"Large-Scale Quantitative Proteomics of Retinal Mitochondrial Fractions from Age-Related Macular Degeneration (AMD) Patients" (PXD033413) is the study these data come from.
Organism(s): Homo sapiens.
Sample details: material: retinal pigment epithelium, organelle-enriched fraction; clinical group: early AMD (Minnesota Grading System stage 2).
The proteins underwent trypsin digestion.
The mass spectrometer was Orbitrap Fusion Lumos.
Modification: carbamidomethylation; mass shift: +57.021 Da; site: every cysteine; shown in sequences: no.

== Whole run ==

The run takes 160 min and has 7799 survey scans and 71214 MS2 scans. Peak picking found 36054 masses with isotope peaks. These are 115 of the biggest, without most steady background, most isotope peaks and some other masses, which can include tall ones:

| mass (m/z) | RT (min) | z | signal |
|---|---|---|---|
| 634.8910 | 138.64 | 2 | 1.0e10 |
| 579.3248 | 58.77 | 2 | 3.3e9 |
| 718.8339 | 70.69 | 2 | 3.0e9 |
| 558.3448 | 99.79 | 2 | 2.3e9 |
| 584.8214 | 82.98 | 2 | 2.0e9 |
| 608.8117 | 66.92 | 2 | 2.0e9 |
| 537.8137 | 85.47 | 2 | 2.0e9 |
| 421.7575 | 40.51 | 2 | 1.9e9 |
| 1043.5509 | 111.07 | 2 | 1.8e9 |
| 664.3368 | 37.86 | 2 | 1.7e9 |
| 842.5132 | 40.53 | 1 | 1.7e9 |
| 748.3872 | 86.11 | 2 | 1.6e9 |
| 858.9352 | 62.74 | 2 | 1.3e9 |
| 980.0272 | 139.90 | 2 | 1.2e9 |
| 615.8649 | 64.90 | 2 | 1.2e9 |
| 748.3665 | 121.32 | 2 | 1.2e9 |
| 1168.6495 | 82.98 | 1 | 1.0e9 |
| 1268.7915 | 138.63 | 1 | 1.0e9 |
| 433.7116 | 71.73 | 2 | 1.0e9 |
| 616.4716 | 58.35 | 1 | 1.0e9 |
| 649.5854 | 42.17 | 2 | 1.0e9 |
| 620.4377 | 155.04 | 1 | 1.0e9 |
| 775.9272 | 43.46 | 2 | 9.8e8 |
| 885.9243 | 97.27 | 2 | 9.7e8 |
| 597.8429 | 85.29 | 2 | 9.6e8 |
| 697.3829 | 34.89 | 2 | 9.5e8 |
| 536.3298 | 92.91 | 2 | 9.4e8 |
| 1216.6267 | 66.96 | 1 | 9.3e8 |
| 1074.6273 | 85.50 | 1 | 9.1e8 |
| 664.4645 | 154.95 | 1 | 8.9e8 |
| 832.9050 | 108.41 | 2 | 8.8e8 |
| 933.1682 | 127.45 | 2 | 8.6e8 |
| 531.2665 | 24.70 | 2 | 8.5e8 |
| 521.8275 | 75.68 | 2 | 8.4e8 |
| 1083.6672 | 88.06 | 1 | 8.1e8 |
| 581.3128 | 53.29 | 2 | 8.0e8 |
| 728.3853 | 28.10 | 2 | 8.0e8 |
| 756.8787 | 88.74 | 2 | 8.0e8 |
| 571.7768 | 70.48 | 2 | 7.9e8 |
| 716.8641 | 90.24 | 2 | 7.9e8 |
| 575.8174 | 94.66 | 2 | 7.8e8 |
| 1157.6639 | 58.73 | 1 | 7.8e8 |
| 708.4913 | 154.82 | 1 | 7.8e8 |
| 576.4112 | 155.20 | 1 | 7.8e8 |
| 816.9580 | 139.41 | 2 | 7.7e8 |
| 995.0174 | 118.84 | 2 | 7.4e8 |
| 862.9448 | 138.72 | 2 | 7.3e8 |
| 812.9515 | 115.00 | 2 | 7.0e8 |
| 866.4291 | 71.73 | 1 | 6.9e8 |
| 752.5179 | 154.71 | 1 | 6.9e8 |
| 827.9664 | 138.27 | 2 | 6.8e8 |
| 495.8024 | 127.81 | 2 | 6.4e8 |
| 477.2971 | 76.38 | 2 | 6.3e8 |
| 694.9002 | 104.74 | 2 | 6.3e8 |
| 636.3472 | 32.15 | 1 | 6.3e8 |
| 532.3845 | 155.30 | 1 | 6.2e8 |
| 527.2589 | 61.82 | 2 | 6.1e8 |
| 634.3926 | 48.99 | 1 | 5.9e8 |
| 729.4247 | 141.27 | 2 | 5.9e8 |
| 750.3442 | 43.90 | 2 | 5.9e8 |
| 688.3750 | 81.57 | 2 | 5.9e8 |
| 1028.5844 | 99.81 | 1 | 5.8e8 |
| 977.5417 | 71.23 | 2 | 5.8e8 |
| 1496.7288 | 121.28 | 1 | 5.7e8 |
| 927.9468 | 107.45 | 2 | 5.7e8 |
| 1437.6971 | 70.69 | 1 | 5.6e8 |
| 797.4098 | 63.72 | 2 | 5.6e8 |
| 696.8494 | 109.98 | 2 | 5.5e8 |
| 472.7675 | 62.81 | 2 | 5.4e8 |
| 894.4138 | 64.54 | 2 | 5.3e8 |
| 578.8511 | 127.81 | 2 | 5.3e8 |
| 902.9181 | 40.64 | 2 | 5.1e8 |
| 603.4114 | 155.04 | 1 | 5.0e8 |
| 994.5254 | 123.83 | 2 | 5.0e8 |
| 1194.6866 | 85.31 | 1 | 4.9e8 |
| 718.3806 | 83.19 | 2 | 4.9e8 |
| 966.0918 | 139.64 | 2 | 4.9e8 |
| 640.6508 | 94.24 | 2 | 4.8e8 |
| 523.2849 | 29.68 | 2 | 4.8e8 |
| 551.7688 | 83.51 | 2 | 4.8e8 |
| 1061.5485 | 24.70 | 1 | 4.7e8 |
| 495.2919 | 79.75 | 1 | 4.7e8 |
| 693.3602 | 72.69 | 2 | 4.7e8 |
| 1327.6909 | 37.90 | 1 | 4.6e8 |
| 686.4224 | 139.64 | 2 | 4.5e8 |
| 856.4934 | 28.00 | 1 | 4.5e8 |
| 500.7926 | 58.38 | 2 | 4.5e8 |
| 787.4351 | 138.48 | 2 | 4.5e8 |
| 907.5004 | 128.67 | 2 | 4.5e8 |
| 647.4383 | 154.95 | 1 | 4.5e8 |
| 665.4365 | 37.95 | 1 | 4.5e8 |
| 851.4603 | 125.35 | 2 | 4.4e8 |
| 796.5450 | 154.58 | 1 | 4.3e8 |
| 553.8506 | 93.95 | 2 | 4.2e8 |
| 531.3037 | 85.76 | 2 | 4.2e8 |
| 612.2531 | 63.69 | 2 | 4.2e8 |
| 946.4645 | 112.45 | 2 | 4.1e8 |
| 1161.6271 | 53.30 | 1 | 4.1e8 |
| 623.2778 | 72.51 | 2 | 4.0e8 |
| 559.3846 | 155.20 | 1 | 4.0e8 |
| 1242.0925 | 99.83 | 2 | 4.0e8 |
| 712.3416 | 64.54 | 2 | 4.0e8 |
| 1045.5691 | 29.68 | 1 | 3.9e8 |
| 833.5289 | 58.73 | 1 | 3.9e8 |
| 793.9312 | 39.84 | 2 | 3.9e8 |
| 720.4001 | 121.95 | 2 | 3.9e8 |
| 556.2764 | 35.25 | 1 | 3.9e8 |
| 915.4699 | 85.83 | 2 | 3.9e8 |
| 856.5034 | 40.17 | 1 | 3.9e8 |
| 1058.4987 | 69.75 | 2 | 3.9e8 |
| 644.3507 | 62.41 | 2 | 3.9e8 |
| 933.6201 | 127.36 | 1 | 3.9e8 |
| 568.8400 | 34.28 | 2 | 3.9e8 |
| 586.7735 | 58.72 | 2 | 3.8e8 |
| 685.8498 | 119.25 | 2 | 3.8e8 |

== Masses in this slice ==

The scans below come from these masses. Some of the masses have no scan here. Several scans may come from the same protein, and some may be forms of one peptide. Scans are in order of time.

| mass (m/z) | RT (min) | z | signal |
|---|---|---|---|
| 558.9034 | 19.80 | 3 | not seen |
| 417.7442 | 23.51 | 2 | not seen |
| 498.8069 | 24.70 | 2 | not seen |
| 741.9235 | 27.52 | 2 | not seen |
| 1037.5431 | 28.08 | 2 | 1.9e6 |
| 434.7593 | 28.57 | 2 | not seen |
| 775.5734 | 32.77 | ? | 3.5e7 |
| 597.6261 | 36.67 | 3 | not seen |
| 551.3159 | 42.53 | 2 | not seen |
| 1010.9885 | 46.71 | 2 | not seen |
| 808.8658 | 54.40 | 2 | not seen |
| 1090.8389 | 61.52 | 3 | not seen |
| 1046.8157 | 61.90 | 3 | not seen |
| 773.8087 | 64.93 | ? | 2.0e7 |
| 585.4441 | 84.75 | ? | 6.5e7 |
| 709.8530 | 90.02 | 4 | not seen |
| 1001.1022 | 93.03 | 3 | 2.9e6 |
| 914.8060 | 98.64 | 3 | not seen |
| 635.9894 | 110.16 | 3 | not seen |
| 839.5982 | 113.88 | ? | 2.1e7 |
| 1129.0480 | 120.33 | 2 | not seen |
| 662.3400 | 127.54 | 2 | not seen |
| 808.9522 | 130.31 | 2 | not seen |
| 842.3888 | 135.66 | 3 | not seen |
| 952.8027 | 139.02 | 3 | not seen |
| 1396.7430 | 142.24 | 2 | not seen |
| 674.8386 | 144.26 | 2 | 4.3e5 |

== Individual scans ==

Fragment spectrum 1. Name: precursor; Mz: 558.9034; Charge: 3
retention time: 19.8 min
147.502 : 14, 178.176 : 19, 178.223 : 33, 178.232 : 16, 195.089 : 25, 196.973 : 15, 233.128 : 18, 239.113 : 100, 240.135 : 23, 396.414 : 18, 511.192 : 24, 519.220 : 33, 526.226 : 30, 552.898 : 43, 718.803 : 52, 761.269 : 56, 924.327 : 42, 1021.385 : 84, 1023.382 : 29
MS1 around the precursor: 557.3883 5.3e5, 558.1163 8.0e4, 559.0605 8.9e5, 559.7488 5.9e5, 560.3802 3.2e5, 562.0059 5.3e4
Peptide candidates:
1. THTGEKPYHCLDCG	90%
Source protein: Transcriptional repressor RHIT (ZNF205, O95201)
What each peak is: b2 at 239.113, y8^2 at 511.192, b5 at 526.226, parent-18^3 at 552.898, y12^2 at 718.803, y6 at 761.269, y7 at 924.327, y8 at 1021.385

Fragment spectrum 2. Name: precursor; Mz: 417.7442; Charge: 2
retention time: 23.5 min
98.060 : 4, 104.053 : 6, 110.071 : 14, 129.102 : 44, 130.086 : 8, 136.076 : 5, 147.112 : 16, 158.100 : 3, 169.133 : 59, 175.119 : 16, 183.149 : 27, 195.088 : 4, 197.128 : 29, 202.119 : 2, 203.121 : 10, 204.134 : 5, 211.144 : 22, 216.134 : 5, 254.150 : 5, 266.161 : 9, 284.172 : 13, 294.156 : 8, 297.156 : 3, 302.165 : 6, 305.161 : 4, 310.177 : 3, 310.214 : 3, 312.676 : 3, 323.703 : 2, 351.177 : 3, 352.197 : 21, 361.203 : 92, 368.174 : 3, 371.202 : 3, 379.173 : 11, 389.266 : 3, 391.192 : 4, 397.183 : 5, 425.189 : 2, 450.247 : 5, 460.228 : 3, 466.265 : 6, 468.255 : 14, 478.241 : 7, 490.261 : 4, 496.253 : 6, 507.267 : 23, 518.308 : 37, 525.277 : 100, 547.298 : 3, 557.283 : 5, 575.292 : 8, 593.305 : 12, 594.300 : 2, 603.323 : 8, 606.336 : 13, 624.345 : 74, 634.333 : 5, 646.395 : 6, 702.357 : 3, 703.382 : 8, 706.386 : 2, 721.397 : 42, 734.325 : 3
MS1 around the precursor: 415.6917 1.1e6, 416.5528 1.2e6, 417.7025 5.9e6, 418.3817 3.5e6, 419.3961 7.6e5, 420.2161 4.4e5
Peptide candidates:
1. LPVGPSHK	99%
Source protein: NADH dehydrogenase [ubiquinone] 1 alpha subcomplex subunit 7 (NDUFA7, O95182)
What each peak is: imm. H at 110.071, y1-18 at 129.102, y1-17 at 130.086, y1 at 147.112, internal-PV-28 at 169.133, a2 at 183.149, internal-PV at 197.128, b2 at 211.144, internal-PVG at 254.150, y2-18 at 266.161, y2 at 284.172, b3 at 310.214, y6^2 at 312.676, y7-18^2 at 352.197, y7^2 at 361.203, y3 at 371.202, internal-GPSH at 379.173, y4-18 at 450.247, y4 at 468.255, y5-18 at 507.267, y5 at 525.277, internal-PVGPSH at 575.292, y6-18 at 606.336, y6 at 624.345, y7-18 at 703.382, y7 at 721.397

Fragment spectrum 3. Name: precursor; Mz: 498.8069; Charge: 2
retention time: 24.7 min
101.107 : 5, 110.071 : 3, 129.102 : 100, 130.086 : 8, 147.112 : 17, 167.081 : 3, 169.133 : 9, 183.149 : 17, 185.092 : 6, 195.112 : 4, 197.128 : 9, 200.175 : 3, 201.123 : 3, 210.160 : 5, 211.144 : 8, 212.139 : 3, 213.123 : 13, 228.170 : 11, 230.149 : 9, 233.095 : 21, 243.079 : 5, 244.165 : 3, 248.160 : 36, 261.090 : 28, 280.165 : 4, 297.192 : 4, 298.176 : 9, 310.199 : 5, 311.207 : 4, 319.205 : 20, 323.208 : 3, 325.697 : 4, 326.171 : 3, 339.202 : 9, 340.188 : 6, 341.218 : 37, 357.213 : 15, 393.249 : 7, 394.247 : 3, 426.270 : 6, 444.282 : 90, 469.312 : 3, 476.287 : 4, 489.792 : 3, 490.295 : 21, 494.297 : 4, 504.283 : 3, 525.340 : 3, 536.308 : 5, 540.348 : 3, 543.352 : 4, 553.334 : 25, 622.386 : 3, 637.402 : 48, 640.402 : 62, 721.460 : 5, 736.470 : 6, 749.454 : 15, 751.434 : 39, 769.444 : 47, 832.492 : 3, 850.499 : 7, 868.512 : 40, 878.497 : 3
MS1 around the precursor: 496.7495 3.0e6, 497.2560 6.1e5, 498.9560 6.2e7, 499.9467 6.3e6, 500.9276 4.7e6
Peptide candidates:
1. KVEPVPVTK	99%
Source protein: Kinectin (KTN1, Q86UP2)
What each peak is: a1 at 101.107, y1-18 at 129.102, y1-17 at 130.086, y1 at 147.112, internal-PV-28 at 169.133, internal-PV at 197.128, a2 at 200.175, internal-VT at 201.123, b2-18 at 210.160, b2-17 at 211.144, b2 at 228.170, y2-18 at 230.149, y2 at 248.160, internal-PVT-18 at 280.165, internal-PVT at 298.176, b6^2 at 325.697, internal-VEP at 326.171, b3-18 at 339.202, b3-17 at 340.188, b3 at 357.213, internal-PVPV at 393.249, y4-18 at 426.270, y4 at 444.282, parent-17^2 at 490.295, internal-PVPVT at 494.297, y5-18 at 525.340, b5-17 at 536.308, y5 at 543.352, b5 at 553.334, y6-18 at 622.386, y6 at 640.402, a7 at 721.460, b7 at 749.454, y7-18 at 751.434, y7 at 769.444, b8-18 at 832.492, b8 at 850.499, y8 at 868.512
Probably co-isolated: EMVPAKPPK/2 at m/z 498.78, with y2 at 244.165, b2 at 261.090, y3 at 341.218, y4 at 469.312, y5 at 540.348, y6 at 637.402, y7 at 736.470

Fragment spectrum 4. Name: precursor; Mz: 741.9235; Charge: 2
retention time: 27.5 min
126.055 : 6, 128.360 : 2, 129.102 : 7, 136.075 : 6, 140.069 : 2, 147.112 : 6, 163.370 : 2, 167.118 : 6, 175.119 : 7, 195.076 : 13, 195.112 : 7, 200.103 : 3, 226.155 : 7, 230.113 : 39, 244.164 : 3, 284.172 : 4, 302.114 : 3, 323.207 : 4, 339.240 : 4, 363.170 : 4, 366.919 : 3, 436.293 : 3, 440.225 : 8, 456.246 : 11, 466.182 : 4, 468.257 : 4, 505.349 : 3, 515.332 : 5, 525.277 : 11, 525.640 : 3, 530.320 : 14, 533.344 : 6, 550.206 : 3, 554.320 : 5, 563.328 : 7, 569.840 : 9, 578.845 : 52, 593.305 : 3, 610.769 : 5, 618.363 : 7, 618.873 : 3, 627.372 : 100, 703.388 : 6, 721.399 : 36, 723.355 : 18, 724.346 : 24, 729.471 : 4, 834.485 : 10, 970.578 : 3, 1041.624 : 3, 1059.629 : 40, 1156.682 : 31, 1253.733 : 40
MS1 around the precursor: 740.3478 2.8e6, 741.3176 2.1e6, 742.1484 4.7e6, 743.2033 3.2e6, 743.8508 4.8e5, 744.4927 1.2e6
Relative to scan 2, the neutral mass is about 648.36 Da heavier. Recurring here: that scan's y1, y2, y4, y5 and y7.
Peptide candidates:
1. TQPPPKLPVGPSHK	99%
Source protein: NADH dehydrogenase [ubiquinone] 1 alpha subcomplex subunit 7 (NDUFA7, O95182)
What each peak is: y1-18 at 129.102, y1 at 147.112, internal-PP-28 at 167.118, internal-PP at 195.112, internal-PK at 226.155, b2 at 230.113, y2 at 284.172, internal-PPK at 323.207, internal-PKL at 339.240, internal-PPKL at 436.293, y4 at 468.257, y5 at 525.277, y10^2 at 530.320, internal-PPPKL at 533.344, y11-18^2 at 569.840, y11^2 at 578.845, y12-18^2 at 618.363, y12^2 at 627.372, y7-18 at 703.388, y7 at 721.399, y8 at 834.485, y10-18 at 1041.624, y10 at 1059.629, y11 at 1156.682, y12 at 1253.733

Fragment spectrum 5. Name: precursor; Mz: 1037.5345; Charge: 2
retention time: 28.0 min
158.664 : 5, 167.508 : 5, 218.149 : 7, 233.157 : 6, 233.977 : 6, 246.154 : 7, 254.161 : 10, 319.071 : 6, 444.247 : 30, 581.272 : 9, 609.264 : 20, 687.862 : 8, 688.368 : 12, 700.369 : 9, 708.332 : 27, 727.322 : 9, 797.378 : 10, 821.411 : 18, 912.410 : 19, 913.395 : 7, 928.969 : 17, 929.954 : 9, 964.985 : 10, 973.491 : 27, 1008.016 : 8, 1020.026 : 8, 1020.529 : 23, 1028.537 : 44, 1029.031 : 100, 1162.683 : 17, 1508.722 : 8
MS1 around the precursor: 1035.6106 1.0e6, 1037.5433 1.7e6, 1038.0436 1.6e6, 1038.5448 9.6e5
Peptide candidates:
1. RPLRPQVVTDDD[Dehydrated]GQAPEAK	35%
2. RPLRPQVVTDD[Dehydrated]DGQAPEAK	5%
Source protein: Adipocyte plasma membrane-associated protein (APMAP, Q9HDC9), if the peptide is right
What each peak is (best match): y2 at 218.149, b2 at 254.161, y4 at 444.247, b12^2 at 687.862, b12^2 M+1 at 688.368, y7 at 700.369, y8 at 797.378, y9 at 912.410, b17^2 at 928.969, parent-18^2 at 1028.537, parent-17^2 at 1029.031, b10 at 1162.683

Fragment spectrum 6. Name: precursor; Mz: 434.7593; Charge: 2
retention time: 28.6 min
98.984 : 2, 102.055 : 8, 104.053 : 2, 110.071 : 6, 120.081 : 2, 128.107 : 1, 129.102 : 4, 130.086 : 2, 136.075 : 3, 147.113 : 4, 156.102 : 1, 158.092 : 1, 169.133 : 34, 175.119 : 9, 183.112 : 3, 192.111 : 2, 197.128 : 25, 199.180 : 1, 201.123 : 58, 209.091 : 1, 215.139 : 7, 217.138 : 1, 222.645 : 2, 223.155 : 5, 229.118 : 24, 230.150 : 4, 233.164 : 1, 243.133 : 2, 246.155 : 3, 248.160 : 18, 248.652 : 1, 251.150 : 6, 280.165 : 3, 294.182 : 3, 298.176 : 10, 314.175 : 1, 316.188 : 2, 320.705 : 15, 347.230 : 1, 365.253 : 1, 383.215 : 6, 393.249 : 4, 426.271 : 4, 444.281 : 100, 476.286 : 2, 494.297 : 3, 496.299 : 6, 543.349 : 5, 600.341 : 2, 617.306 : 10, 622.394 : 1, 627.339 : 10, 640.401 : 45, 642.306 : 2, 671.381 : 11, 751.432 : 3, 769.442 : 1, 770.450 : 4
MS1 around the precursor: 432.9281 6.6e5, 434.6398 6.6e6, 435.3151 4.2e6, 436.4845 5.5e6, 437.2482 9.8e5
Against scan 3, the neutral mass is about 128.10 Da lighter. Shared peaks include scan 3's y1, y2, y4, y5, y6 and y7. Shifted by that mass: scan 3's b3 to 229.118 (b2 here).
Peptide candidates:
1. VEPVPVTK	99%
Source protein: Kinectin (KTN1, Q86UP2)
What each peak is: imm. E at 102.055, y1-18 at 129.102, y1-17 at 130.086, y1 at 147.113, internal-PV-28 at 169.133, internal-PV at 197.128, a2 at 201.123, y4^2 at 222.645, b2 at 229.118, y2-18 at 230.150, y2 at 248.160, internal-PVP at 294.182, a3 at 298.176, y6^2 at 320.705, y3 at 347.230, internal-PVPV at 393.249, y4-18 at 426.271, y4 at 444.281, internal-PVPVT at 494.297, y5 at 543.349, y6-18 at 622.394, y6 at 640.401, y7-18 at 751.432, y7 at 769.442

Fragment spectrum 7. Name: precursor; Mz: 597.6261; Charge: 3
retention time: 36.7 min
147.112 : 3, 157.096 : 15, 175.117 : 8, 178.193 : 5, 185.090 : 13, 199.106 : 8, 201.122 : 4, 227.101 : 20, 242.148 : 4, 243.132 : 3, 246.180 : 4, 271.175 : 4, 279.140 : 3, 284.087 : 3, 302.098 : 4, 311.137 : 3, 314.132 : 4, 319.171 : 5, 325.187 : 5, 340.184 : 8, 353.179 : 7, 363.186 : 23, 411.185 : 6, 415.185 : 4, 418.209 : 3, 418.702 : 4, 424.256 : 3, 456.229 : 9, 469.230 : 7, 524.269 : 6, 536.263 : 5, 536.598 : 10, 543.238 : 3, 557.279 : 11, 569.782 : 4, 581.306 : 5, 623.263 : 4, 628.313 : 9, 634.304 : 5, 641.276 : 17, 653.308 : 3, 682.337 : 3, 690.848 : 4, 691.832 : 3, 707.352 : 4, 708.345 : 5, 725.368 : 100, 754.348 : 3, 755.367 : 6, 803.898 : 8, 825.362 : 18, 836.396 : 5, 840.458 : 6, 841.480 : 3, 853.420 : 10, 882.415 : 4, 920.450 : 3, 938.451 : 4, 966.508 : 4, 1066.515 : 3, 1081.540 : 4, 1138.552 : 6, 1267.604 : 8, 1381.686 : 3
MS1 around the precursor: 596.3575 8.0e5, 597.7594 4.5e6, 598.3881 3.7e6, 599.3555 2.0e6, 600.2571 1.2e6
Peptide candidates:
1. PSPEIEGDLQPATHGSR	99%
Source protein: NADH dehydrogenase [ubiquinone] 1 alpha subcomplex subunit 8 (NDUFA8, P51970)
What each peak is: a2 at 157.096, y1 at 175.117, b2 at 185.090, internal-PE-28 at 199.106, internal-PE at 227.101, internal-LQ at 242.148, internal-EI at 243.132, y5^2 at 279.140, internal-EGD-18 at 284.087, internal-EGD at 302.098, internal-SPE at 314.132, y3 at 319.171, internal-PEI at 340.184, y7^2 at 363.186, b4 at 411.185, y8-18^2 at 418.209, y8-17^2 at 418.702, y4 at 456.229, internal-PEIE at 469.230, b5 at 524.269, y15^3 at 536.263, y15^3 M+1 at 536.598, y5 at 557.279, y11^2 at 569.782, y6 at 628.313, y12^2 at 634.304, internal-PEIEGD at 641.276, b6 at 653.308, y13-17^2 at 682.337, y13^2 at 690.848, y7-18 at 707.352, y7-17 at 708.345, y7 at 725.368, y14^2 at 755.367, y15^2 at 803.898, b8 at 825.362, y8-17 at 836.396, y8 at 853.420, b9 at 938.451, y9 at 966.508, b10 at 1066.515, y10 at 1081.540, y11 at 1138.552, y12 at 1267.604

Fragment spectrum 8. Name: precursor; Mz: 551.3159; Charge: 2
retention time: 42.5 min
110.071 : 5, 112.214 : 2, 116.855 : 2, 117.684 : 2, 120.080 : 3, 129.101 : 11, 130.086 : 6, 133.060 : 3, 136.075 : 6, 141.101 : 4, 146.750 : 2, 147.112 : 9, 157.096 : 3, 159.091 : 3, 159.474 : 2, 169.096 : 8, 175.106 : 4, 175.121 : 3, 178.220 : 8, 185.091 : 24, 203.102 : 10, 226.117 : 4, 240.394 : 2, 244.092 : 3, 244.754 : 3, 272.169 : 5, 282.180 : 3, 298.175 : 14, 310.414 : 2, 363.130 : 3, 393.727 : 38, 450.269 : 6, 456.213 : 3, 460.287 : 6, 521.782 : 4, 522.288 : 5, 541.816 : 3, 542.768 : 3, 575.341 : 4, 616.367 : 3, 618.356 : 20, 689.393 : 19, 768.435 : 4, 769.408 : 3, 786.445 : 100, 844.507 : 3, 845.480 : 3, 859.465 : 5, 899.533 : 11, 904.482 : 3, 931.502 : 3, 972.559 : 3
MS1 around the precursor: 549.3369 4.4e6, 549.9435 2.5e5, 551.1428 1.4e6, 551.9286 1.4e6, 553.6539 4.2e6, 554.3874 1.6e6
Peptide candidates:
1. TTLPAGTLATR	99%
Source protein: Protein crumbs homolog 2 (CRB2, Q5IJ48)
What each peak is: internal-PA-28 at 141.101, internal-PA at 169.096, a2 at 175.106, y1 at 175.121, b2-18 at 185.091, b2 at 203.102, internal-PAG at 226.117, y5-18^2 at 272.169, internal-LPA at 282.180, b3-18 at 298.175, y8^2 at 393.727, y9^2 at 450.269, y4 at 460.287, y6 at 618.356, y7 at 689.393, y8-18 at 768.435, y8 at 786.445, y9 at 899.533

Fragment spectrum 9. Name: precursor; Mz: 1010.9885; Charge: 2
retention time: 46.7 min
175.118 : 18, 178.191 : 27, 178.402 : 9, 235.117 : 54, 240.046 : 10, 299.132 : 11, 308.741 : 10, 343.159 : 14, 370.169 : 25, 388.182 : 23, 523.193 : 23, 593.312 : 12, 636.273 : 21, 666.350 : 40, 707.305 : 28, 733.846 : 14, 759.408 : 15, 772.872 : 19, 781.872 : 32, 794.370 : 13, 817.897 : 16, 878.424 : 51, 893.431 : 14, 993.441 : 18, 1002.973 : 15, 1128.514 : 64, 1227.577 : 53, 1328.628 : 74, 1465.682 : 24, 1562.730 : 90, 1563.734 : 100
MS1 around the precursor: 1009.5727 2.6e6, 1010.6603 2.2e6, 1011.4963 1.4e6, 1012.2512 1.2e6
Peptide candidates:
1. ASSAAAPHTVSYPDNLTYR	99%
Source protein: Diacylglycerol O-acyltransferase 1 (DGAT1, O75907)
What each peak is: y1 at 175.118, internal-PH at 235.117, b4-18 at 299.132, internal-DNL at 343.159, b5-18 at 370.169, b5 at 388.182, y5 at 666.350, y13-18^2 at 772.872, y13^2 at 781.872, b9 at 794.370, y7 at 878.424, b10 at 893.431, y9 at 1128.514, y10 at 1227.577, y11 at 1328.628, y12 at 1465.682, y13 at 1562.730, y13 M+1 at 1563.734

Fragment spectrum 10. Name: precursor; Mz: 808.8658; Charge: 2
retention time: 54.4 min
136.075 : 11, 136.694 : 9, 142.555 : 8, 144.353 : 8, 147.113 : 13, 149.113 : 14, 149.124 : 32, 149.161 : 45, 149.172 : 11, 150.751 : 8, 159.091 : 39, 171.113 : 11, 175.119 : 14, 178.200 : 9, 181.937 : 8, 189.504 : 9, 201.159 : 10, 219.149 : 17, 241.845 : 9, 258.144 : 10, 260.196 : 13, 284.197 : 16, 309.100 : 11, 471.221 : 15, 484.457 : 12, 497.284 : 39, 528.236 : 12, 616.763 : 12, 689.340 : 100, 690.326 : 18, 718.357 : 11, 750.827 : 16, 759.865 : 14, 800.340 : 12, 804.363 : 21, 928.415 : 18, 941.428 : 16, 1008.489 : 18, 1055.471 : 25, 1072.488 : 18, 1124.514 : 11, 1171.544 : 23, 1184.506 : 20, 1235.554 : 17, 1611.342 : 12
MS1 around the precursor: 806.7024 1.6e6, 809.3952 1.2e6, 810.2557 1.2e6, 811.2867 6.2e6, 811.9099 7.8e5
Peptide candidates:
1. VFWENHDPTQGMR	99%
Source protein: Mitochondrial peptide methionine sulfoxide reductase (MSRA, Q9UJ68)
What each peak is: imm. W at 159.091, y1 at 175.119, a2 at 219.149, y8^2 at 471.221, y9^2 at 528.236, y6 at 689.340, y12-17^2 at 750.827, parent-17^2 at 800.340, y7 at 804.363, y8 at 941.428, y9 at 1055.471, y10 at 1184.506

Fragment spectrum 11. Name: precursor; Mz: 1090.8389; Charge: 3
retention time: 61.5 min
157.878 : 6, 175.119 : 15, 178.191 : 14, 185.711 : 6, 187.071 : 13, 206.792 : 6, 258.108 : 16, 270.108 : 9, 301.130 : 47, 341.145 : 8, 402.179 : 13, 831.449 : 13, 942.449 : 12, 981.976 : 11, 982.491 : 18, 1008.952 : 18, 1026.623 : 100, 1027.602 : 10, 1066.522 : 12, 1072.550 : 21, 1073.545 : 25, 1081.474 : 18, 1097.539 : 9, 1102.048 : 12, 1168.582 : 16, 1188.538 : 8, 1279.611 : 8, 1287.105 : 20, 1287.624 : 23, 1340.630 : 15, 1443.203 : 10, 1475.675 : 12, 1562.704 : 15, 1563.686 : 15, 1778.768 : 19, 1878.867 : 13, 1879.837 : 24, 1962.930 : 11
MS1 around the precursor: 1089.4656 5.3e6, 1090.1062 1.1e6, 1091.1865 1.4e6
Peptide candidates:
1. DAAAGPDVGAAGDAPAPAPNKDGDAGVGSGHWELR selected as M+1	50%
Source protein: Diacylglycerol O-acyltransferase 1 (DGAT1, O75907), if the peptide is right
What each peak is: y1 at 175.119, b2 at 187.071, b3 at 258.108, internal-GPD at 270.108, internal-AGPD at 341.145, y19^2 at 981.976, y10 at 1097.539, y11 at 1168.582, y27^2 at 1287.105, y13 at 1340.630, b18 at 1475.675, y19 at 1962.930

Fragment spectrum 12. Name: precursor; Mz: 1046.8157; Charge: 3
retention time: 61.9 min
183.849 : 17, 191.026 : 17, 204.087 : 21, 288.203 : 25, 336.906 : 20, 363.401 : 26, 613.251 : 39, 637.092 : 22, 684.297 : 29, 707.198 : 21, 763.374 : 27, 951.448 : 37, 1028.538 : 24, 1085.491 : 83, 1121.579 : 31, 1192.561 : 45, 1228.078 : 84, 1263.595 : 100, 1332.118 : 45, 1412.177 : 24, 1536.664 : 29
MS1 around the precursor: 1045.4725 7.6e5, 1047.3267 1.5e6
Peptide candidates:
1. STESAHAATLPPRGPEPSAQEQMEGMLCR	60%
Source protein: Spectrin beta chain, non-erythrocytic 2 (SPTBN2, O15020), if the peptide is right
What each peak is: b6 at 613.251, b7 at 684.297, b10-18 at 951.448, y19^2 at 1085.491, y21^2 at 1192.561, y22^2 at 1228.078, y23^2 at 1263.595, y24^2 at 1332.118, y13 at 1536.664

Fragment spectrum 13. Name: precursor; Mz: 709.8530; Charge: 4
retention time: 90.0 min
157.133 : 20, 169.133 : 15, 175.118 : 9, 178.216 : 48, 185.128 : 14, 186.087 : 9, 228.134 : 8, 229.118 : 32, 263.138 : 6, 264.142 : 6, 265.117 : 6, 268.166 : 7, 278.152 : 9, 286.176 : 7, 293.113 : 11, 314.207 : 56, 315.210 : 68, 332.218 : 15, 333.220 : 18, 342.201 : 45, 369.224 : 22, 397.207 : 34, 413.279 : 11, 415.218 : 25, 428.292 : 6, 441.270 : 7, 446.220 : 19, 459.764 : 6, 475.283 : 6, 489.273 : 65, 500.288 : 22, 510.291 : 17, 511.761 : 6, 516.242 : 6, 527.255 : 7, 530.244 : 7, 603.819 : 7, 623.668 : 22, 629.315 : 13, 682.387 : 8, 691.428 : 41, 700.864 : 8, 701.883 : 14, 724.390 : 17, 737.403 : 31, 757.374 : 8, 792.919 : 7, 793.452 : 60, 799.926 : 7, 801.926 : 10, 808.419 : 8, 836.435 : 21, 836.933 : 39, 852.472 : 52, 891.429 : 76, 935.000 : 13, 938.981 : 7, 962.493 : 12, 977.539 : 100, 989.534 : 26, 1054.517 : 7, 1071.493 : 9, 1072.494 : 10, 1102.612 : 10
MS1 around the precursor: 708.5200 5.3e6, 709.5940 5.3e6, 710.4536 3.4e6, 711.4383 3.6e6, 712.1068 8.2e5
Peptide candidates:
1. LAT[Dehydrated]MMVQGQEYEAGGSVIHPLNLHMK	35%
2. LATMMVQGQE[Dehydrated]YEAGGSVIHPLNLHMK	15%
3. LATMMVQGQEYE[Dehydrated]AGGSVIHPLNLHMK	10%
Source protein: Prenylcysteine oxidase 1 (PCYOX1, Q9UHG3), if the peptide is right
What each peak is (best match): a2 at 157.133, b2 at 185.128, internal-AGG at 186.087, b3 at 268.166, y2 at 278.152, y3 at 415.218, b5 at 530.244, b6 at 629.315, y13^2 at 701.883, y14^2 at 737.403, b7 at 757.374, y15-18^2 at 792.919, y15^2 at 801.926, y7 at 852.472, y17-18^2 at 938.981, y8 at 989.534, b10 at 1071.493, b10 M+1 at 1072.494, y9 at 1102.612

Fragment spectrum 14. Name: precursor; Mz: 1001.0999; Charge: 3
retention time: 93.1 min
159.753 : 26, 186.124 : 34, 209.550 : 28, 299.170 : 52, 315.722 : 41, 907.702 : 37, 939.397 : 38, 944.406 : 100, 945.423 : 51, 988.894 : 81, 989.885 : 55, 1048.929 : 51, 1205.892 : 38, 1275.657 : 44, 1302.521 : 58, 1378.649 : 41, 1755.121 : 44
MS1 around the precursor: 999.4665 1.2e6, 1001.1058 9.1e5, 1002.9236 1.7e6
Peptide candidates: none found

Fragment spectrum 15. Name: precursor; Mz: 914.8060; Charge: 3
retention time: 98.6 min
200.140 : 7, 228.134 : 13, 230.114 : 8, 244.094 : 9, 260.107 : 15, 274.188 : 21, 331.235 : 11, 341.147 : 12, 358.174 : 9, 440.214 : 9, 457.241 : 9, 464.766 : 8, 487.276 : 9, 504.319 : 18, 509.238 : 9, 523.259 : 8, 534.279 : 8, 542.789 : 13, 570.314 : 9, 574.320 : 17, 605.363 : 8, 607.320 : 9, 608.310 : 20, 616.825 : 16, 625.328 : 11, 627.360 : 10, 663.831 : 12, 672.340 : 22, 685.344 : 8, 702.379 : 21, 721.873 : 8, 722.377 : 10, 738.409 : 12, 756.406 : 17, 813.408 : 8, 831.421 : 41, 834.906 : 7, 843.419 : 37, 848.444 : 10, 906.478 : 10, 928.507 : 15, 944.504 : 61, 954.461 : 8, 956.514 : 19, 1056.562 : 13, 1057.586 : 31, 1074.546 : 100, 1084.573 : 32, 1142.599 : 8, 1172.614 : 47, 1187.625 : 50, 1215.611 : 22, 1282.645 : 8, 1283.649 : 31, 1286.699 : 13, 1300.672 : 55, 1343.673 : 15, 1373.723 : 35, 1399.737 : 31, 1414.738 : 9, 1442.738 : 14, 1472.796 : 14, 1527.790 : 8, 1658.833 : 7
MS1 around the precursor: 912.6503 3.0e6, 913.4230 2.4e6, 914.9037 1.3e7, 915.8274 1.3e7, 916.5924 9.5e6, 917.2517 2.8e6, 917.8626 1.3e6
Peptide candidates:
1. RVNKEESLQMQVQDILEQNEALK	99%
Source protein: Kinectin (KTN1, Q86UP2)
What each peak is: internal-QV-28 at 200.140, internal-QV at 228.134, internal-QD at 244.094, internal-QM at 260.107, y3 at 331.235, b9-17^2 at 534.279, b9^2 at 542.789, y5 at 574.320, b10^2 at 608.310, b5 at 627.360, b11-17^2 at 663.831, b11^2 at 672.340, y6-17 at 685.344, y6 at 702.379, b12^2 at 721.873, b12^2 M+1 at 722.377, b6 at 756.406, y7-18 at 813.408, y7 at 831.421, b14-17^2 at 834.906, y8 at 944.504, b8 at 956.514, y9 at 1057.586, b9 at 1084.573, y10 at 1172.614, b10 at 1215.611, y11-17 at 1283.649, y11 at 1300.672, b11 at 1343.673, y12 at 1399.737, a12 at 1414.738, b12 at 1442.738, y13 at 1527.790, y14 at 1658.833
Probably co-isolated: QTQVSVLPEGGETPLFK/2 at m/z 915.48, with b2 at 230.114, b3 at 358.174, b4 at 457.241, y4 at 504.319, y5 at 605.363, y8 at 848.444, y10 at 1074.546, y11 at 1187.625, y12 at 1286.699, y13 at 1373.723, y14 at 1472.796

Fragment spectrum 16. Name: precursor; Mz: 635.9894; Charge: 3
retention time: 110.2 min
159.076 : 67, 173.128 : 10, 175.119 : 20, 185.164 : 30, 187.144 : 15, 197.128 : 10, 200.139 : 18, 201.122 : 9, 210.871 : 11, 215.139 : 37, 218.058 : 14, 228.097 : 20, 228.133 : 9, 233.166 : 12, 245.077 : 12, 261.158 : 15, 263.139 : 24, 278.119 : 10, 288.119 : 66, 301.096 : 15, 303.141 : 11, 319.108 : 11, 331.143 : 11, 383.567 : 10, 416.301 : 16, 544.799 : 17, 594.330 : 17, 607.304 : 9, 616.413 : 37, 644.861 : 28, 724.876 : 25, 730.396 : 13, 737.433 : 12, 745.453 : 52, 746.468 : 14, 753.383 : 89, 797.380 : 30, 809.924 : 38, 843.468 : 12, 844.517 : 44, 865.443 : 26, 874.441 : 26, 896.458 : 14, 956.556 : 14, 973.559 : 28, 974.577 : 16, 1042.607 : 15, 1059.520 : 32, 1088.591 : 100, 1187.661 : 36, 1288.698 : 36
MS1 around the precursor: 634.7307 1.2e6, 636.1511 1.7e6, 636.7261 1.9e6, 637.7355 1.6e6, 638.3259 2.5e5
Peptide candidates:
1. SAELGCTVDEVESLIKR	99%
Source protein: Spectrin beta chain, non-erythrocytic 2 (SPTBN2, O15020)
What each peak is: b2 at 159.076, internal-TV-28 at 173.128, y1 at 175.119, y3-17^2 at 200.139, internal-TV at 201.122, internal-GC at 218.058, internal-DE at 245.077, b3 at 288.119, internal-GCT-18 at 301.096, internal-GCT at 319.108, internal-LGC at 331.143, y3 at 416.301, y9^2 at 544.799, y10^2 at 594.330, y5 at 616.413, y11^2 at 644.861, y12^2 at 724.876, y6 at 745.453, y13^2 at 753.383, y14^2 at 809.924, y7 at 844.517, y15-18^2 at 865.443, y15^2 at 874.441, y8 at 973.559, y9 at 1088.591, y10 at 1187.661, y11 at 1288.698

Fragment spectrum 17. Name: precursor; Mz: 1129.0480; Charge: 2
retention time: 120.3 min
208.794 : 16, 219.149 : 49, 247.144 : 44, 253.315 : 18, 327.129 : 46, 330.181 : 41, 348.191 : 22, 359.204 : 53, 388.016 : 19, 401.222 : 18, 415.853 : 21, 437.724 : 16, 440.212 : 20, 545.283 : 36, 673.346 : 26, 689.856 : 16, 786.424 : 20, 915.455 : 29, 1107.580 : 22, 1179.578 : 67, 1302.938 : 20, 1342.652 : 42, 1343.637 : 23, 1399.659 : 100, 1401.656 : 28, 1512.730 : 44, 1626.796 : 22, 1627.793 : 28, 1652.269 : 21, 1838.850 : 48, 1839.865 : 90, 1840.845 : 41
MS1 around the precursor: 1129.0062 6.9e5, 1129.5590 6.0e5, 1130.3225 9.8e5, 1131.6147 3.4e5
Peptide candidates:
1. FVTAPDNLGYTYEIQWPSR	99%
Source protein: 5,6-dihydroxyindole-2-carboxylic acid oxidase (TYRP1, P17643)
What each peak is: a2 at 219.149, b2 at 247.144, internal-PDN at 327.129, b3-18 at 330.181, b3 at 348.191, y3 at 359.204, b4-18 at 401.222, internal-PDNL at 440.212, y4 at 545.283, y5 at 673.346, y6 at 786.424, b9 at 915.455, b11 at 1179.578, y11 at 1399.659, y12 at 1512.730, y13 at 1626.796, y13 M+1 at 1627.793, y15 at 1838.850, y15 M+1 at 1839.865

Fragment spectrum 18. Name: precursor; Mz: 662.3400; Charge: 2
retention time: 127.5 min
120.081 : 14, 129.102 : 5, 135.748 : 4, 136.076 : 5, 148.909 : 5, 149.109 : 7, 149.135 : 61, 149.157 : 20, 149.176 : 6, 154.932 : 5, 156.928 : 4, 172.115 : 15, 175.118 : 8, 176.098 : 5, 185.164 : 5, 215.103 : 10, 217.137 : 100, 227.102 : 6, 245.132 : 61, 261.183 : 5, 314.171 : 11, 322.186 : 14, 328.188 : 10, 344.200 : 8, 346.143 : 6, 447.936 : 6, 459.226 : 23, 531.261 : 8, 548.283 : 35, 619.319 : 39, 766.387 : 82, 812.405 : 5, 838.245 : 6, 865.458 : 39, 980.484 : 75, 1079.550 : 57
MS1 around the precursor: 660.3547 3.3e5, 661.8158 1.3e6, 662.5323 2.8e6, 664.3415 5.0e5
Peptide candidates:
1. MLVDVFAPEFR	99%
Source protein: WASH complex subunit 4 (WASHC4, Q2M389)
What each peak is: imm. F at 120.081, y1 at 175.118, internal-VD at 215.103, a2 at 217.137, internal-PE at 227.102, b2 at 245.132, internal-VDV at 314.171, y2 at 322.186, internal-LVD at 328.188, b3 at 344.200, b4 at 459.226, y4-17 at 531.261, y4 at 548.283, y5 at 619.319, y6 at 766.387, y7 at 865.458, y8 at 980.484, y9 at 1079.550

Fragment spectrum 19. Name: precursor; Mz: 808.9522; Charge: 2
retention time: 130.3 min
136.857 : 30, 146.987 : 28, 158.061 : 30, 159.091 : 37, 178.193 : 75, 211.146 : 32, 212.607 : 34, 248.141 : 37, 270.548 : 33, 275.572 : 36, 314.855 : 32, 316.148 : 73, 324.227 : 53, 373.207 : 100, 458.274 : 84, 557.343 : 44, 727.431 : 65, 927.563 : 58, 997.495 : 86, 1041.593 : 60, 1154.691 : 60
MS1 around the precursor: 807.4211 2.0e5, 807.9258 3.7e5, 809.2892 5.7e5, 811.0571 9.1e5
Peptide candidates:
1. SDLFINSIGIVPSVR	90%
Source protein: Prenylcysteine oxidase 1 (PCYOX1, Q9UHG3)
What each peak is: b3 at 316.148, y4 at 458.274, y5 at 557.343, y9 at 927.563, y10 at 1041.593, y11 at 1154.691

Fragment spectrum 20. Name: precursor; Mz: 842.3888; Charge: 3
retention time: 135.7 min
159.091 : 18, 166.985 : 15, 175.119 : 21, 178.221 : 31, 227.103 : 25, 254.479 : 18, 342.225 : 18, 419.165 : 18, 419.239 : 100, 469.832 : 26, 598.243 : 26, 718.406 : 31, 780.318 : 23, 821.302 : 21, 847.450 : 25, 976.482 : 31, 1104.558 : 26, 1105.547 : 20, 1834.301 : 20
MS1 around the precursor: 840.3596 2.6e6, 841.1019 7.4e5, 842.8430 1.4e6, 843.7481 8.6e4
Peptide candidates:
1. [Gln->pyro-Glu]-QAPEENQPTNESLQEEWIPFR	90%
Source protein: Platelet-activating factor acetylhydrolase 2, cytoplasmic (PAFAH2, Q99487)
What each peak is: imm. W at 159.091, y1 at 175.119, internal-PE at 227.103, y3 at 419.239, y5 at 718.406, b7 at 780.318, y6 at 847.450, y7 at 976.482, y8 at 1104.558

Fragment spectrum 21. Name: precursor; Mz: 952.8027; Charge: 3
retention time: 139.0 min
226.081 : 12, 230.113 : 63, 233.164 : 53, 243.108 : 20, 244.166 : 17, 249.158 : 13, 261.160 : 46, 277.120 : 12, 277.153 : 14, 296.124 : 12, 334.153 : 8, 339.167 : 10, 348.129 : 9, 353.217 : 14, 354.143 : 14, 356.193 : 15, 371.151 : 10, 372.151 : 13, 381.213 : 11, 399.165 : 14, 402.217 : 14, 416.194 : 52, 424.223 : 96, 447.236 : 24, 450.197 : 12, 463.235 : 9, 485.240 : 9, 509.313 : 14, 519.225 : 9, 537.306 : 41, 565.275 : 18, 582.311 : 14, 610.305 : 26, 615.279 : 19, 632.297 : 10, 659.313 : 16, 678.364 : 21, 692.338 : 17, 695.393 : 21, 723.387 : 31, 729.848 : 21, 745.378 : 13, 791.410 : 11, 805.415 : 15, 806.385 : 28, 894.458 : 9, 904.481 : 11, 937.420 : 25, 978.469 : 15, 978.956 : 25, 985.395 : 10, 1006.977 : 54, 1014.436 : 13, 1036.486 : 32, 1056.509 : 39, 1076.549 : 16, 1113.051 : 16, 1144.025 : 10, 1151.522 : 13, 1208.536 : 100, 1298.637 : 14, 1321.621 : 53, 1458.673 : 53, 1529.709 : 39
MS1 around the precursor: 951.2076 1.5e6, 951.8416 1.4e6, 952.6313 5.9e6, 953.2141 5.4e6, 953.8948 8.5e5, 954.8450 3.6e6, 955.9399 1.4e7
Peptide candidates:
1. LFENQLVGPESIAHIGDVMFTGTAD[Dehydrated]GR	45%
2. LFENQLVGPESIAHIGDVMFT[Dehydrated]GTADGR	20%
3. LFENQLVGPESIAHIGDVMFTGT[Dehydrated]ADGR	20%
Source protein: Adipocyte plasma membrane-associated protein (APMAP, Q9HDC9)
What each peak is (best match): internal-AD[Dehydrated]G at 226.081, internal-GTA at 230.113, a2 at 233.164, internal-NQ at 243.108, b2 at 261.160, internal-FE at 277.120, internal-ENQ-18 at 354.143, internal-NQL at 356.193, internal-ENQ at 372.151, b5-17 at 615.279, b5 at 632.297, y7 at 659.313, y14^2 at 729.848, b6 at 745.378, y8 at 806.385, y9 at 937.420, y19^2 at 978.469, y20^2 at 1006.977, y10 at 1036.486, y21^2 at 1056.509, y22^2 at 1113.051, y11 at 1151.522, y12 at 1208.536, y25^2 at 1298.637, y13 at 1321.621, y14 at 1458.673, y15 at 1529.709

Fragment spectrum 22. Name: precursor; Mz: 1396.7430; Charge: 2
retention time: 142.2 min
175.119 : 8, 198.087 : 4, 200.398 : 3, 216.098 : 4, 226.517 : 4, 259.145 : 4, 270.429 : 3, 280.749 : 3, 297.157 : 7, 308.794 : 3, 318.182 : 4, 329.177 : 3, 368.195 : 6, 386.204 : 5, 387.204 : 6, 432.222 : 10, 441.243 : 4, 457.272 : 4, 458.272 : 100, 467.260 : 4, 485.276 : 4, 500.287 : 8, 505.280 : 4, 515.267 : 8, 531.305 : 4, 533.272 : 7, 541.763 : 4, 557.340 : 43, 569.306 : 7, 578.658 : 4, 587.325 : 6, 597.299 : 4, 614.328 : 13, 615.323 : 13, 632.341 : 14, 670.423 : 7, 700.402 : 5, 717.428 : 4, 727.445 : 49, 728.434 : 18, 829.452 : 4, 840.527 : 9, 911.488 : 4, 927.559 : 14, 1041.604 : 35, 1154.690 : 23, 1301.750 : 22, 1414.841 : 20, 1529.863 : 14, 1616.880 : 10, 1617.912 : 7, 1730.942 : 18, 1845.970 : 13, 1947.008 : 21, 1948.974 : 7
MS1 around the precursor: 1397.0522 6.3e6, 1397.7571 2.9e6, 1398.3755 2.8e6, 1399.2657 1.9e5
Against scan 19, this peptide measures about 1175.58 Da heavier. The peaks in common include scan 19's y4, y5, y9, y10 and y11.
Peptide candidates:
1. FGLNTVLTTDNSDLFINSIGIVPSVR	99%
Source protein: Prenylcysteine oxidase 1 (PCYOX1, Q9UHG3)
What each peak is: y1 at 175.119, internal-NT-18 at 198.087, internal-NT at 216.098, b3 at 318.182, internal-GLNT at 386.204, b4 at 432.222, y4-17 at 441.243, y4 at 458.272, a5 at 505.280, b5-18 at 515.267, b5 at 533.272, y5 at 557.340, b6-18 at 614.328, b6 at 632.341, y6 at 670.423, y7 at 727.445, b8-17 at 829.452, y8 at 840.527, y9 at 927.559, y10 at 1041.604, y11 at 1154.690, y12 at 1301.750, y13 at 1414.841, y14 at 1529.863, y16 at 1730.942, y17 at 1845.970, y18 at 1947.008

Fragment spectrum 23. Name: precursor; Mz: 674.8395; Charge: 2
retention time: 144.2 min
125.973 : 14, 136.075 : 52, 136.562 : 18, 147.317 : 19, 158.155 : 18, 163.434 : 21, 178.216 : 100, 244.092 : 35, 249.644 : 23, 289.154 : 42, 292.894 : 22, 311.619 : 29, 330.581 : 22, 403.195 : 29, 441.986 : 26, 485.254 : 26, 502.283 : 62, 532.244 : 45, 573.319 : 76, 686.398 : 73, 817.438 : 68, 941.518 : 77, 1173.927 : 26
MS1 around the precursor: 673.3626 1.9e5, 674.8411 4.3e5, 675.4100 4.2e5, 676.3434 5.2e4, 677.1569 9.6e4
Peptide candidates:
1. [Formyl]-FLNEMIAPVMR	90%
Source protein: Prenylcysteine oxidase 1 (PCYOX1, Q9UHG3)
What each peak is: internal-NE at 244.092, b2 at 289.154, b3 at 403.195, y4-17 at 485.254, y4 at 502.283, b4 at 532.244, y5 at 573.319, y6 at 686.398, y7 at 817.438

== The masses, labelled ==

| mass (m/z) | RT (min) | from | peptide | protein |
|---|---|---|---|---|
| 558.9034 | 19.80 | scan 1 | THTGEKPYHCLDCG | ZNF205 |
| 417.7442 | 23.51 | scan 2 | LPVGPSHK | NDUFA7 |
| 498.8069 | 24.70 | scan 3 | KVEPVPVTK | KTN1 |
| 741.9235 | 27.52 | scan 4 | TQPPPKLPVGPSHK | NDUFA7 |
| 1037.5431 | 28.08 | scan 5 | RPLRPQVVTDDD[Dehydrated]GQAPEAK (only a guess) | APMAP, if the peptide is right |
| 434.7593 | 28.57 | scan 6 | VEPVPVTK | KTN1 |
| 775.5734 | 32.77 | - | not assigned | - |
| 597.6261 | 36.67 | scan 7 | PSPEIEGDLQPATHGSR | NDUFA8 |
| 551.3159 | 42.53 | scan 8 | TTLPAGTLATR | CRB2 |
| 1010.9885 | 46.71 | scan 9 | ASSAAAPHTVSYPDNLTYR | DGAT1 |
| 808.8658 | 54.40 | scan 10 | VFWENHDPTQGMR | MSRA |
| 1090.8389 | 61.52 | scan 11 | DAAAGPDVGAAGDAPAPAPNKDGDAGVGSGHWELR selected as M+1 (only a guess) | DGAT1, if the peptide is right |
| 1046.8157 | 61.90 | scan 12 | STESAHAATLPPRGPEPSAQEQMEGMLCR (uncertain) | SPTBN2, if the peptide is right |
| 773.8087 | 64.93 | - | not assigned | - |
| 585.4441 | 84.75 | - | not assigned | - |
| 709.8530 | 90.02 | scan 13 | LAT[Dehydrated]MMVQGQEYEAGGSVIHPLNLHMK (only a guess) | PCYOX1, if the peptide is right |
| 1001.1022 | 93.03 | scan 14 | not assigned | - |
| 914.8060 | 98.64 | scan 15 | RVNKEESLQMQVQDILEQNEALK | KTN1 |
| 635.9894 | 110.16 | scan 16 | SAELGCTVDEVESLIKR | SPTBN2 |
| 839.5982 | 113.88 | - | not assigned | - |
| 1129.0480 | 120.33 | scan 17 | FVTAPDNLGYTYEIQWPSR | TYRP1 |
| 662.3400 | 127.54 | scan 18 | MLVDVFAPEFR | WASHC4 |
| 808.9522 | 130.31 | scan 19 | SDLFINSIGIVPSVR | PCYOX1 |
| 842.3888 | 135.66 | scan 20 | [Gln->pyro-Glu]-QAPEENQPTNESLQEEWIPFR | PAFAH2 |
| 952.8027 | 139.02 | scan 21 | LFENQLVGPESIAHIGDVMFTGTAD[Dehydrated]GR (site uncertain) | APMAP |
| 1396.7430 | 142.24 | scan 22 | FGLNTVLTTDNSDLFINSIGIVPSVR | PCYOX1 |
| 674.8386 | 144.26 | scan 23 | [Formyl]-FLNEMIAPVMR | PCYOX1 |

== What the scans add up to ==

- Scans 2 and 4: 2 peptides of NADH dehydrogenase [ubiquinone] 1 alpha subcomplex subunit 7 (NDUFA7, O95182). These scans cover residues 35-48 of its 113 residues.
- Scans 3, 6 and 15: 3 peptides of Kinectin (KTN1, Q86UP2). These scans cover residues 142-150 and 560-582 of its 1357 residues.
- Scans 19, 22 and 23: 3 peptides of Prenylcysteine oxidase 1 (PCYOX1, Q9UHG3). These scans cover residues 212-222 and 365-390 of its 505 residues. Scan 13 may belong here too.